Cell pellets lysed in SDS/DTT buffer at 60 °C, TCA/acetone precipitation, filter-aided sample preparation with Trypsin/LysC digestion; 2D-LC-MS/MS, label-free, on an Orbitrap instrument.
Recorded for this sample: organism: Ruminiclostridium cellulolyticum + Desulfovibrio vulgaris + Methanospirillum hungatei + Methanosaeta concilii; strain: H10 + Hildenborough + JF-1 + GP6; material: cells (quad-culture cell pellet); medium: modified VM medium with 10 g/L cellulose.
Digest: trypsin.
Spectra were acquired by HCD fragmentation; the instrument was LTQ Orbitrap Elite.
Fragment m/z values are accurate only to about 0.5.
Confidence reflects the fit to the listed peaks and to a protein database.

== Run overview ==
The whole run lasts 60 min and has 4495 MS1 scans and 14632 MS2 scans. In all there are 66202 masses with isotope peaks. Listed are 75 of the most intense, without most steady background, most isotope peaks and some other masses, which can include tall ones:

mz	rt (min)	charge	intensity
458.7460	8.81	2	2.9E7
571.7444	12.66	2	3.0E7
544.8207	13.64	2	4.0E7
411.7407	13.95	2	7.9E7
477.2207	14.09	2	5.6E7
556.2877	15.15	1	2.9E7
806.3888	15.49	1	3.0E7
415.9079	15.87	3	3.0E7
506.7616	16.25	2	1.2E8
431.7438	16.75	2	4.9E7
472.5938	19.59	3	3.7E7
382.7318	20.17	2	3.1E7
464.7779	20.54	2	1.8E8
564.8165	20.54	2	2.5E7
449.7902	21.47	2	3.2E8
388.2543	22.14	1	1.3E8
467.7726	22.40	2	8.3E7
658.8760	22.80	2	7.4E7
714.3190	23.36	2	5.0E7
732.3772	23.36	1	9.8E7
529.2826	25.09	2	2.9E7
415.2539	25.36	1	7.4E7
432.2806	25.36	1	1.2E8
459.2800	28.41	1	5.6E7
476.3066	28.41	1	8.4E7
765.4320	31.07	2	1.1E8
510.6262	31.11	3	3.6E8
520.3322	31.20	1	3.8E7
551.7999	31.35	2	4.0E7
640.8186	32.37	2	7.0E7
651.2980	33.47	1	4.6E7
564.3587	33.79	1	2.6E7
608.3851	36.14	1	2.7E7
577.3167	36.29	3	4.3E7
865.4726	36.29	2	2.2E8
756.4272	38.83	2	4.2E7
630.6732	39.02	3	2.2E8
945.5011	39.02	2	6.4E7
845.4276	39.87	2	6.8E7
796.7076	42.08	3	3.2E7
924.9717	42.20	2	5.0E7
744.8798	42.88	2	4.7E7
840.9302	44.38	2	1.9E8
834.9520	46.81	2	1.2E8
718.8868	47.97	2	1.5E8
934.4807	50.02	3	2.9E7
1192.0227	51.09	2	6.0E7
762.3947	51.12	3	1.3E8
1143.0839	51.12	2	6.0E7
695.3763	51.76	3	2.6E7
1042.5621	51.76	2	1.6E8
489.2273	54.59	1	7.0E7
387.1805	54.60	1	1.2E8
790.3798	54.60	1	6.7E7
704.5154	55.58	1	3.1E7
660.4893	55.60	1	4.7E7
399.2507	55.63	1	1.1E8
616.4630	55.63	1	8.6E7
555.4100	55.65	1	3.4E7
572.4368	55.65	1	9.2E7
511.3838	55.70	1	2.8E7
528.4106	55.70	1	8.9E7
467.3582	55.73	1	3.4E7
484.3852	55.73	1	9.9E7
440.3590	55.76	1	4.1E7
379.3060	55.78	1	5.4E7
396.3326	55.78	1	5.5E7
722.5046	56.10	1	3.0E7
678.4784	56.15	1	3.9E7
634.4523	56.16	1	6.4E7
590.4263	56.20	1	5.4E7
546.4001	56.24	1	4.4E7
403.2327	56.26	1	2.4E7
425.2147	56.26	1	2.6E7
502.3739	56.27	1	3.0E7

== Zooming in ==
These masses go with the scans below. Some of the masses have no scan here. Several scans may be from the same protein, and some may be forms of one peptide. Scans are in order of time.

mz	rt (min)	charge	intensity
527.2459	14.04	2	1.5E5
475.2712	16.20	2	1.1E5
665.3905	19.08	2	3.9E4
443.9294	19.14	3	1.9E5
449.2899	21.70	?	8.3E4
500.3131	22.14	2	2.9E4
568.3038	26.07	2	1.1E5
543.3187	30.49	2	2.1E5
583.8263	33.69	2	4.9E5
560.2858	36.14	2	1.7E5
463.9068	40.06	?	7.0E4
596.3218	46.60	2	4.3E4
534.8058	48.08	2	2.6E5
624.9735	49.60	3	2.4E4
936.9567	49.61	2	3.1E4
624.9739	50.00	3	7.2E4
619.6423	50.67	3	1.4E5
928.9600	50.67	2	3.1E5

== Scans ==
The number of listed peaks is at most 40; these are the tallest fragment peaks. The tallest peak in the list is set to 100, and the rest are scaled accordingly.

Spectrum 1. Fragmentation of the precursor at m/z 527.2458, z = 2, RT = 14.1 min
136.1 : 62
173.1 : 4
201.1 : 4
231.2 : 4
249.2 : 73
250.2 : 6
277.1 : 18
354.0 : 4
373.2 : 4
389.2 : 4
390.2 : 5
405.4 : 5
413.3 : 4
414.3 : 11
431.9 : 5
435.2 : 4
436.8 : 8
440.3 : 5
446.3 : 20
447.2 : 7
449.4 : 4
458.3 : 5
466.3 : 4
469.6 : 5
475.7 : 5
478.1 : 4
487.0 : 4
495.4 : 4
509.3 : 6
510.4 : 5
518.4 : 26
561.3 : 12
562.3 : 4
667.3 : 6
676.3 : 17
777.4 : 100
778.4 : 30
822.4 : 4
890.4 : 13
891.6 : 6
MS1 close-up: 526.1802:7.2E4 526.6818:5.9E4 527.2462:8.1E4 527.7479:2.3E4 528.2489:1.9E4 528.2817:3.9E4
Peak assignments: 446.3 y4; 561.3 y5; 676.3 y6; 777.4 y7; 389.2 y7 2+; 890.4 y8; 277.1 b2; 436.8 y8-H2O 2+; 249.2 a2; 518.4 precursor-H2O 2+; 447.2 y4 iso1; 562.3 y5 iso1; 778.4 y7 iso1; 891.6 y8 iso1
Best candidate: YLTDDEAAR
Assignment confidence: 99%
From: Class II aldolase/adducin family protein (Ccel_1290, B8I0S1)

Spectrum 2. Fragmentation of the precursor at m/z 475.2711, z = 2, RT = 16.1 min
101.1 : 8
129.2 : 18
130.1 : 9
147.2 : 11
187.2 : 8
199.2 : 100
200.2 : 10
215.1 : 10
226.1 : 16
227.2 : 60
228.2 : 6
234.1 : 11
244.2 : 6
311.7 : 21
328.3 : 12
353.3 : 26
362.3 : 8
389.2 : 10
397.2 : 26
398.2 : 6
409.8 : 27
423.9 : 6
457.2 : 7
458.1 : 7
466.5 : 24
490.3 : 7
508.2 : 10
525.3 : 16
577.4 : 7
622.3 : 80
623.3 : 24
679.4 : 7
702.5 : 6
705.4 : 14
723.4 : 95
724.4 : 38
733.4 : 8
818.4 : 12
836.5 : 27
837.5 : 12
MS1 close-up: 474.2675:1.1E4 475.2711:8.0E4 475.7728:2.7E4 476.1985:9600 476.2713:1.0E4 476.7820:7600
Peak assignments: 147.2 y1; 234.1 y2; 397.2 y3; 525.3 y4; 622.3 y5; 311.7 y5 2+; 723.4 y6; 362.3 y6 2+; 836.5 y7; 227.2 b2; 328.3 b3; 129.2 y1-H2O; 508.2 y4-NH3; 705.4 y6-H2O; 818.4 y7-H2O; 409.8 y7-H2O 2+; 199.2 a2; 466.5 precursor-H2O 2+; 398.2 y3 iso1; 623.3 y5 iso1; 724.4 y6 iso1; 837.5 y7 iso1
Best candidate: ILTPQYSK
Assignment confidence: 99%
From: Uncharacterized protein (Ccel_3336, B8I1J0)

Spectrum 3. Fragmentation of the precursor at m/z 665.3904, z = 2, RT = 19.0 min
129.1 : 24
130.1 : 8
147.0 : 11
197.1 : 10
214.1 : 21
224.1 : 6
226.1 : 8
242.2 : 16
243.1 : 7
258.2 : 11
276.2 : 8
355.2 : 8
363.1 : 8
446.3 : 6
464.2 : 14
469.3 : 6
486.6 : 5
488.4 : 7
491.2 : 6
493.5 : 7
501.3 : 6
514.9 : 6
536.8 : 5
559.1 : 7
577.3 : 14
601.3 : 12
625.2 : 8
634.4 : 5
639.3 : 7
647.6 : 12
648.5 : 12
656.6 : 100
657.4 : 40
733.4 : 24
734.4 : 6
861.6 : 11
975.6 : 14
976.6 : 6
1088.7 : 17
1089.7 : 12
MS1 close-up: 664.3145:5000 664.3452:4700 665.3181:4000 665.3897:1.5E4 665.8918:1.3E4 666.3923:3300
Peak assignments: 147.0 y1; 276.2 y2; 363.1 y3; 464.2 y4; 577.3 y5; 733.4 y7; 861.6 y8; 975.6 y9; 488.4 y9 2+; 1088.7 y10; 601.3 y11 2+; 242.2 b2; 355.2 b3; 469.3 b4; 129.1 y1-H2O; 258.2 y2-H2O; 446.3 y4-H2O; 224.1 b2-H2O; 214.1 a2; 656.6 precursor-H2O 2+; 734.4 y7 iso1; 976.6 y9 iso1; 1089.7 y10 iso1
Best candidate: QLLNKGVITSEK
Assignment confidence: 99%
From: Aminodeoxychorismate lyase (Ccel_2018, B8I3M1)

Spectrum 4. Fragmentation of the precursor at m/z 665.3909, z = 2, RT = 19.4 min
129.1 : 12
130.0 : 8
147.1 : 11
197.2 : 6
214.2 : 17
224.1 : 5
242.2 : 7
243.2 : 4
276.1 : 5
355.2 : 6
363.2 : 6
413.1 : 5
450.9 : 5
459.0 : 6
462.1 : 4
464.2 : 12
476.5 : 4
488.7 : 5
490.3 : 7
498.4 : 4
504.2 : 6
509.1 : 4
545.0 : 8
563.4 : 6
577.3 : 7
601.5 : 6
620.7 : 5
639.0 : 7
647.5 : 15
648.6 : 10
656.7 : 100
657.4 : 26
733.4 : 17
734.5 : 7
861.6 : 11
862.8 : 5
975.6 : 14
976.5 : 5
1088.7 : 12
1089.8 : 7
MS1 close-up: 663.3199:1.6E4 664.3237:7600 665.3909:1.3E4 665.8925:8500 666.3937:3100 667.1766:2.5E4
The same precursor as scan 3 and at about the same time. Shared peaks include that scan's y3, y4, y5, y7, y8, y9, y10 and y11 2+.
Peak assignments: 147.1 y1; 276.1 y2; 363.2 y3; 464.2 y4; 577.3 y5; 733.4 y7; 861.6 y8; 975.6 y9; 1088.7 y10; 545.0 y10 2+; 601.5 y11 2+; 242.2 b2; 355.2 b3; 129.1 y1-H2O; 224.1 b2-H2O; 214.2 a2; 656.7 precursor-H2O 2+; 734.5 y7 iso1; 976.5 y9 iso1; 1089.8 y10 iso1
Best candidate: QLLNKGVITSEK
Assignment confidence: 99%
From: Aminodeoxychorismate lyase (Ccel_2018, B8I3M1)

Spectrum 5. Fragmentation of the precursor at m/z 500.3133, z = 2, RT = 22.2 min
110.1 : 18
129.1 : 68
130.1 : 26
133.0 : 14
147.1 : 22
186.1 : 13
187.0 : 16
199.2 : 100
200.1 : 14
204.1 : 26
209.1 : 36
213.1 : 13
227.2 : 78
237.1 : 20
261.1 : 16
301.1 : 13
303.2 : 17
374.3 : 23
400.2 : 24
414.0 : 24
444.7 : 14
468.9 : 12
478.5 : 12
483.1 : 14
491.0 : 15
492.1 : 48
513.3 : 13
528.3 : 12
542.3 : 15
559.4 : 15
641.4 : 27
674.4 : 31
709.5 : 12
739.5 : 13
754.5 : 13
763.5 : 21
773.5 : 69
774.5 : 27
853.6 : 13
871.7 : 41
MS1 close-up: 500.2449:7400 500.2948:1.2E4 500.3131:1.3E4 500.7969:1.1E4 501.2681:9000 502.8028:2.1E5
Peak assignments: 147.1 y1; 204.1 y2; 303.2 y3; 374.3 y4; 871.7 y9; 186.1 b2; 414.0 b4; 513.3 b5; 853.6 b9; 129.1 y1-H2O; 187.0 y2-NH3
Best candidate: KGLDVIAVGK
Assignment confidence: 99%
From: Phosphopentomutase (deoB, B8I0G9)

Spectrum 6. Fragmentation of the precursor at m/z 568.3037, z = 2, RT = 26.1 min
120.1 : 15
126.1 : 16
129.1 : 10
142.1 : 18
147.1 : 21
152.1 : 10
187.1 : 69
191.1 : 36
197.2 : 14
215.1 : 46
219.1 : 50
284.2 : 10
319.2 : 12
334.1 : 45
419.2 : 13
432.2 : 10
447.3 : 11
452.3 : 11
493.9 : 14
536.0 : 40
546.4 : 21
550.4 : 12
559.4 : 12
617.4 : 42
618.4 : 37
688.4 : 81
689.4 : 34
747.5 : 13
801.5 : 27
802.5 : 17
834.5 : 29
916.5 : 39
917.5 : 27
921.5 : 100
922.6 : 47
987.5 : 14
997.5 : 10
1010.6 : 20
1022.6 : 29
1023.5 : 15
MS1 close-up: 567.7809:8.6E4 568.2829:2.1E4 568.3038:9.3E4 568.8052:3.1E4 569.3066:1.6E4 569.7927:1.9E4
Peak assignments: 147.1 y1; 618.4 y5; 747.5 y6; 834.5 y7; 921.5 y8; 1022.6 y9; 215.1 b2; 129.1 y1-H2O; 452.3 y8-H2O 2+; 197.2 b2-H2O; 284.2 b3-H2O; 187.1 a2; 559.4 precursor-H2O 2+; 922.6 y8 iso1; 1023.5 y9 iso1
Best candidate: LTSSEMNIIK
Assignment confidence: 99%
From: Uncharacterized protein (Ccel_3336, B8I1J0)

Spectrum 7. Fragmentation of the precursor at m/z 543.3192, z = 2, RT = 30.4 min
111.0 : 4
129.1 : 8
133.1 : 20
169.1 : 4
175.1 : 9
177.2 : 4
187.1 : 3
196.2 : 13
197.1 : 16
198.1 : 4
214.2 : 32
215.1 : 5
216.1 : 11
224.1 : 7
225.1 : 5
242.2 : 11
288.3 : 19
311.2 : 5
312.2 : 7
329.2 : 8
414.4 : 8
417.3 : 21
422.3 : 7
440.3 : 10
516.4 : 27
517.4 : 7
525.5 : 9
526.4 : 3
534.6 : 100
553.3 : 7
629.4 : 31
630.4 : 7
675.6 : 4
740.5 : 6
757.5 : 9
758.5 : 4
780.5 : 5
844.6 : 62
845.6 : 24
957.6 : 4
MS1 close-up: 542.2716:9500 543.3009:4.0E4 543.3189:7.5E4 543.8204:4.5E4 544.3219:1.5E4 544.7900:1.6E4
Peak assignments: 175.1 y1; 288.3 y2; 417.3 y3; 516.4 y4; 629.4 y5; 757.5 y6; 844.6 y7; 957.6 y8; 242.2 b2; 329.2 b3; 740.5 y6-NH3; 224.1 b2-H2O; 311.2 b3-H2O; 312.2 b3-NH3; 440.3 b4-NH3; 553.3 b5-NH3; 780.5 b7-H2O; 214.2 a2; 534.6 precursor-H2O 2+; 517.4 y4 iso1; 630.4 y5 iso1; 758.5 y6 iso1; 845.6 y7 iso1
Best candidate: QISQLVEIR
Assignment confidence: 99%
From: Class II aldolase/adducin family protein (Ccel_1290, B8I0S1)

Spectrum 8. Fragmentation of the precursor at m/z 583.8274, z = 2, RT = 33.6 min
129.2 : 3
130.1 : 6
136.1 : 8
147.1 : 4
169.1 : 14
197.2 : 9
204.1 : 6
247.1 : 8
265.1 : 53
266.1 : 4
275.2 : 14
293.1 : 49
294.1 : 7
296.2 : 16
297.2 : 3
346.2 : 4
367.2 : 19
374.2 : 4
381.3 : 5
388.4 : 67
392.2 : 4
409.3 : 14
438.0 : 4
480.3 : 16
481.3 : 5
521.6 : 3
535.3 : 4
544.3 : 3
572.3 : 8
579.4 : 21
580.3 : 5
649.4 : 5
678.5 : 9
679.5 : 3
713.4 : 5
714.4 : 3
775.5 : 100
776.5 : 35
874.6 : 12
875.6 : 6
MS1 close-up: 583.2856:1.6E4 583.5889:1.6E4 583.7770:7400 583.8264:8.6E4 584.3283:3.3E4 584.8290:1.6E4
Peak assignments: 147.1 y1; 204.1 y2; 367.2 y3; 480.3 y4; 579.4 y5; 678.5 y6; 775.5 y7; 388.4 y7 2+; 874.6 y8; 438.0 y8 2+; 293.1 b2; 392.2 b3; 129.2 y1-H2O; 130.1 y1-NH3; 275.2 b2-H2O; 374.2 b3-H2O; 265.1 a2; 136.1 imm(Y); 481.3 y4 iso1; 580.3 y5 iso1; 679.5 y6 iso1; 776.5 y7 iso1; 875.6 y8 iso1
Best candidate: EYVPVVIYGK
Assignment confidence: 99%
From: Phosphopentomutase (deoB, B8I0G9)

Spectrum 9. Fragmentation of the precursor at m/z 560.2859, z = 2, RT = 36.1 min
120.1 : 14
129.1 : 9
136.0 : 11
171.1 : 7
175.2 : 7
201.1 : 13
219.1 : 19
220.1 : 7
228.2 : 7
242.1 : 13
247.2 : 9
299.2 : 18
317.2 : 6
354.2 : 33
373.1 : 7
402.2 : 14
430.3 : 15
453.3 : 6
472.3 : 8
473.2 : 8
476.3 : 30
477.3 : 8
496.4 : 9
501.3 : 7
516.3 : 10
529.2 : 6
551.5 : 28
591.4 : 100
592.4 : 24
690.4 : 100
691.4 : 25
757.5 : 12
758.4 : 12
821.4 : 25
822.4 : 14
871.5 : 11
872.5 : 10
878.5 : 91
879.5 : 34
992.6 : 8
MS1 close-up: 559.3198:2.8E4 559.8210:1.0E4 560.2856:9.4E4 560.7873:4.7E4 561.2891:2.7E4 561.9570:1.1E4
Peak assignments: 175.2 y1; 476.3 y4; 591.4 y5; 690.4 y6; 821.4 y7; 878.5 y8; 496.4 y9 2+; 129.1 b2; 242.1 b3; 299.2 b4; 430.3 b5; 529.2 b6; 501.3 a6; 551.5 precursor-H2O 2+; 477.3 y4 iso1; 592.4 y5 iso1; 691.4 y6 iso1; 822.4 y7 iso1; 879.5 y8 iso1
Best candidate: AGLGMVDGMLR
Assignment confidence: 99%
From: Uracil phosphoribosyltransferase (upp, B8I567)

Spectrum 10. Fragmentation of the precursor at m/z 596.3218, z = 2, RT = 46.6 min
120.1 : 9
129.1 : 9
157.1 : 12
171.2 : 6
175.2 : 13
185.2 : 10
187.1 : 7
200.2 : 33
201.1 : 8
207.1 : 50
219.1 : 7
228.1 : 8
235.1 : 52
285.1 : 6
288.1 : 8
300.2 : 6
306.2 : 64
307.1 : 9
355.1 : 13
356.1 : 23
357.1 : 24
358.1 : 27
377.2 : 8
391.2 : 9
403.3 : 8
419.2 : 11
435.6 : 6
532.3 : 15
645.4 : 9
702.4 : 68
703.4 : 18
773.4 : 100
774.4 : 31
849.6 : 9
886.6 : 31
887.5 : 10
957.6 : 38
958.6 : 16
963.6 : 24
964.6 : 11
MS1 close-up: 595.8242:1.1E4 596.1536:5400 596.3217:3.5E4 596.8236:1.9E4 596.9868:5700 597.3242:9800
Peak assignments: 175.2 y1; 403.3 y3; 532.3 y4; 645.4 y5; 702.4 y6; 773.4 y7; 886.6 y8; 957.6 y9; 235.1 b2; 306.2 b3; 419.2 b4; 157.1 y1-H2O; 288.1 b3-H2O; 207.1 a2; 391.2 a4; 120.1 imm(F); 703.4 y6 iso1; 774.4 y7 iso1; 887.5 y8 iso1; 958.6 y9 iso1
Best candidate: SFAIAGIELDR
Assignment confidence: 99%
From: Class II aldolase/adducin family protein (Ccel_1290, B8I0S1)

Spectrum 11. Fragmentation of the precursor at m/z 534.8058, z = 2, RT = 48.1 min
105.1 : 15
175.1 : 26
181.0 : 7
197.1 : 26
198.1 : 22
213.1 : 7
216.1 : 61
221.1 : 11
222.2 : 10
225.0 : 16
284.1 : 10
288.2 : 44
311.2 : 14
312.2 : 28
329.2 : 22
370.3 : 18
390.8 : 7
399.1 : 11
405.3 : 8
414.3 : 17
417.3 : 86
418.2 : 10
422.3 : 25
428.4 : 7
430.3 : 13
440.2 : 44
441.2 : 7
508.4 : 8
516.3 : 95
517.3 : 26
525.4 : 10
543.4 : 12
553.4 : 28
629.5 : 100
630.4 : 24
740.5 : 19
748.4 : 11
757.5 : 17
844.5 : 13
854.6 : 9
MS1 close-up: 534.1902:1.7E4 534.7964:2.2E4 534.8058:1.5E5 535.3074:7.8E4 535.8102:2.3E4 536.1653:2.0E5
Compared with scan 7, the neutral mass is about 17.03 Da lighter. Recurring here: scan 7's y1, y2, y3, y4, y5, y6 and y7. Moved by the same mass: that scan's b2 to 225.0, b3 to 312.2.
Peak assignments: 175.1 y1; 288.2 y2; 417.3 y3; 516.3 y4; 629.5 y5; 757.5 y6; 844.5 y7; 225.0 b2; 312.2 b3; 440.2 b4; 553.4 b5; 740.5 y6-NH3; 422.3 b4-H2O; 197.1 a2; 284.1 a3; 418.2 y3 iso1; 441.2 b4 iso1; 517.3 y4 iso1; 630.4 y5 iso1
Best candidate: [Gln->pyro-Glu]-QISQLVEIR
Assignment confidence: 99%
From: Class II aldolase/adducin family protein (Ccel_1290, B8I0S1)

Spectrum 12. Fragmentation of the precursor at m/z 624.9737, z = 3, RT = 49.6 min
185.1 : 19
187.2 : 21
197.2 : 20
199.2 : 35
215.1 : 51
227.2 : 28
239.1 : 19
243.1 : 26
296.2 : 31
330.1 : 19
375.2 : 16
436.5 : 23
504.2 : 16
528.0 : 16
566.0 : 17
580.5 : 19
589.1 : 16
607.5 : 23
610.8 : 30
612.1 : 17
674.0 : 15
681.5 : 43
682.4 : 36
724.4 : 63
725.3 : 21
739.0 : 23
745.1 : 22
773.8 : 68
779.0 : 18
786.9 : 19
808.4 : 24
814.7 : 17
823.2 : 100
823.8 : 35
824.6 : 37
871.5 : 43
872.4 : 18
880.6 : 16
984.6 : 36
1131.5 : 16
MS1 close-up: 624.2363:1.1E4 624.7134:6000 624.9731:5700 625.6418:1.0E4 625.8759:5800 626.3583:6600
Peak assignments: 375.2 y3; 504.2 y4; 724.4 y6; 871.5 y7; 984.6 y8; 1131.5 y9; 243.1 b2; 215.1 a2; 436.5 y7 2+ or b8-H2O 2+; 725.3 y6 iso1
Best candidate: ELVSEIAM[Oxidation]LM[Oxidation]GYEVTR
Assignment confidence: 99%
From: Uracil phosphoribosyltransferase (upp, B8I567)

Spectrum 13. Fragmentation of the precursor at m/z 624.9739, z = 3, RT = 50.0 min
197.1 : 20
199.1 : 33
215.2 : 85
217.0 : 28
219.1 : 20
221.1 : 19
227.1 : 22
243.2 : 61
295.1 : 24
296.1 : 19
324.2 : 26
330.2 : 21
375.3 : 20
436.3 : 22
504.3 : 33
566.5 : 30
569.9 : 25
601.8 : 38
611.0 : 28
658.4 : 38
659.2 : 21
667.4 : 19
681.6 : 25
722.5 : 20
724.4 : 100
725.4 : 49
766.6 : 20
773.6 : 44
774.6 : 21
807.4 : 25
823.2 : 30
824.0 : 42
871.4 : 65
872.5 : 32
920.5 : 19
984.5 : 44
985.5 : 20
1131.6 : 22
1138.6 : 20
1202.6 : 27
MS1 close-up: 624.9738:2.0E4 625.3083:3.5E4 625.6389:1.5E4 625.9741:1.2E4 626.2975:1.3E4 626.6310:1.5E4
Same precursor as scan 12 and at about the same time. Shared peaks include scan 12's b2, y3, y4, y6, y7, y8 and y9.
Peak assignments: 375.3 y3; 504.3 y4; 667.4 y5; 724.4 y6; 871.4 y7; 984.5 y8; 1131.6 y9; 1202.6 y10; 601.8 y10 2+; 658.4 y11 2+; 766.6 y13 2+; 243.2 b2; 324.2 b3-H2O; 215.2 a2; 436.3 y7 2+ or b8-H2O 2+; 566.5 y9 2+ or b10-H2O 2+; 725.4 y6 iso1; 985.5 y8 iso1
Best candidate: ELVSEIAM[Oxidation]LM[Oxidation]GYEVTR
Assignment confidence: 99%
From: Uracil phosphoribosyltransferase (upp, B8I567)

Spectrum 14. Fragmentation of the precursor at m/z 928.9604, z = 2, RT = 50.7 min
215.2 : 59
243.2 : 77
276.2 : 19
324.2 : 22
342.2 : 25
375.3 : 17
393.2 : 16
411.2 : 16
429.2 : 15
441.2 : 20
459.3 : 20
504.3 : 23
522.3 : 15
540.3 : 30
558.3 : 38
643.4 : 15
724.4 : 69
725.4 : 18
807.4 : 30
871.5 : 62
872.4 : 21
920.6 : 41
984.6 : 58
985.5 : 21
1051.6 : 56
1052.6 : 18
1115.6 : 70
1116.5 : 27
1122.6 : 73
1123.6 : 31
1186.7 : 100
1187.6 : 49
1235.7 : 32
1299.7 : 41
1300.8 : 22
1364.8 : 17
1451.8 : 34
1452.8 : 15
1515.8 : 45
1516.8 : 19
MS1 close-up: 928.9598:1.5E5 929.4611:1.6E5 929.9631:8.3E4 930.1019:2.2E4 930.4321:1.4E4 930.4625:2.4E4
Relative to scan 12, the neutral mass is about 15.99 Da lighter. Recurring here: that scan's b2, y3, y4, y6, y7 and y8. Moved by the same mass: scan 12's y9 to 1115.6.
Peak assignments: 276.2 y2; 375.3 y3; 504.3 y4; 724.4 y6; 871.5 y7; 984.6 y8; 1115.6 y9; 1186.7 y10; 1299.7 y11; 1515.8 y13; 243.2 b2; 342.2 b3; 429.2 b4; 558.3 b5; 324.2 b3-H2O; 411.2 b4-H2O; 540.3 b5-H2O; 215.2 a2; 643.4 a6; 725.4 y6 iso1; 872.4 y7 iso1; 985.5 y8 iso1; 1116.5 y9 iso1; 1187.6 y10 iso1; 1300.8 y11 iso1; 1516.8 y13 iso1
Best candidate: ELVSEIAMLM[Oxidation]GYEVTR
Assignment confidence: 98%
From: Uracil phosphoribosyltransferase (upp, B8I567)

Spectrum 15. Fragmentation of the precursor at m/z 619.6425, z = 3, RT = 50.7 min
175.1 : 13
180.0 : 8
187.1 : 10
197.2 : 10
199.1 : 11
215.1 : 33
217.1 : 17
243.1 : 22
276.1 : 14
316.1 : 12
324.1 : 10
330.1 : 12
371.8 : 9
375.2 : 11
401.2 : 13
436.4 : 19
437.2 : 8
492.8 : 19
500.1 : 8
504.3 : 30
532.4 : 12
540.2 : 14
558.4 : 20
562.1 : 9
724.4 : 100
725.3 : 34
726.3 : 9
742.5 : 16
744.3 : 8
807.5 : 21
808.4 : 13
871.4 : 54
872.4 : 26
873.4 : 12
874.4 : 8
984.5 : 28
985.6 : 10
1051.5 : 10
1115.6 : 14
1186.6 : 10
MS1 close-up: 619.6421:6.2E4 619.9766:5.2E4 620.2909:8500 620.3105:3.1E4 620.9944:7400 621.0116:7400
Same neutral mass as scan 14, at another charge and at about the same time. Shared peaks include scan 14's b2, y2, y3, y4, y6, y7, y8 and y10.
Peak assignments: 175.1 y1; 276.1 y2; 375.2 y3; 504.3 y4; 724.4 y6; 871.4 y7; 436.4 y7 2+; 984.5 y8; 492.8 y8 2+; 1186.6 y10; 243.1 b2; 742.5 b7; 324.1 b3-H2O; 540.2 b5-H2O; 215.1 a2; 1115.6 y9 or b10-H2O; 725.3 y6 iso1; 872.4 y7 iso1; 985.6 y8 iso1
Best candidate: ELVSEIAMLM[Oxidation]GYEVTR
Assignment confidence: 99%
From: Uracil phosphoribosyltransferase (upp, B8I567)

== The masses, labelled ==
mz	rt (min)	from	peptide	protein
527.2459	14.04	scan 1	YLTDDEAAR	Class II aldolase/adducin family protein (B8I0S1)
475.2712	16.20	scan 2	ILTPQYSK	Uncharacterized protein (B8I1J0)
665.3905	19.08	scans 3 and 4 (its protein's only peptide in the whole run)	QLLNKGVITSEK	Aminodeoxychorismate lyase (B8I3M1) (rests on one peptide)
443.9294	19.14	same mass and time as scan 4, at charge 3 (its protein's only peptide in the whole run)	QLLNKGVITSEK	Aminodeoxychorismate lyase (B8I3M1) (rests on one peptide)
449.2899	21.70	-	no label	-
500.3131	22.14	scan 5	KGLDVIAVGK	deoB
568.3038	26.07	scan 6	LTSSEMNIIK	Uncharacterized protein (B8I1J0)
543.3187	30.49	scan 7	QISQLVEIR	Class II aldolase/adducin family protein (B8I0S1)
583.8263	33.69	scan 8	EYVPVVIYGK	deoB
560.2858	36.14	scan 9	AGLGMVDGMLR	upp
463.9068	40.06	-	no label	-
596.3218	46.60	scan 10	SFAIAGIELDR	Class II aldolase/adducin family protein (B8I0S1)
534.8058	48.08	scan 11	[Gln->pyro-Glu]-QISQLVEIR	Class II aldolase/adducin family protein (B8I0S1)
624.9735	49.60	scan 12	ELVSEIAM[Oxidation]LM[Oxidation]GYEVTR	upp
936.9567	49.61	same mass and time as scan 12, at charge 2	ELVSEIAM[Oxidation]LM[Oxidation]GYEVTR	upp
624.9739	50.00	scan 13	ELVSEIAM[Oxidation]LM[Oxidation]GYEVTR	upp
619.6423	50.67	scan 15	ELVSEIAMLM[Oxidation]GYEVTR	upp
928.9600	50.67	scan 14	ELVSEIAMLM[Oxidation]GYEVTR	upp

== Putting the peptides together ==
- Scans 1, 7, 10 and 11: 3 peptides of Class II aldolase/adducin family protein (Ccel_1290, B8I0S1). These scans cover residues 9-17, 111-121 and 209-217 of its 265 residues.
- Scans 2 and 6: 2 peptides of Uncharacterized protein (Ccel_3336, B8I1J0). These scans cover residues 30-39 and 76-83 of its 352 residues.
- Scans 5 and 8: 2 peptides of Phosphopentomutase (deoB, B8I0G9). These scans cover residues 230-239 and 341-350 of its 392 residues.
- Scans 9, 12, 13, 14 and 15: 2 peptides of Uracil phosphoribosyltransferase (upp, B8I567). These scans cover residues 31-46 and 80-90 of its 209 residues.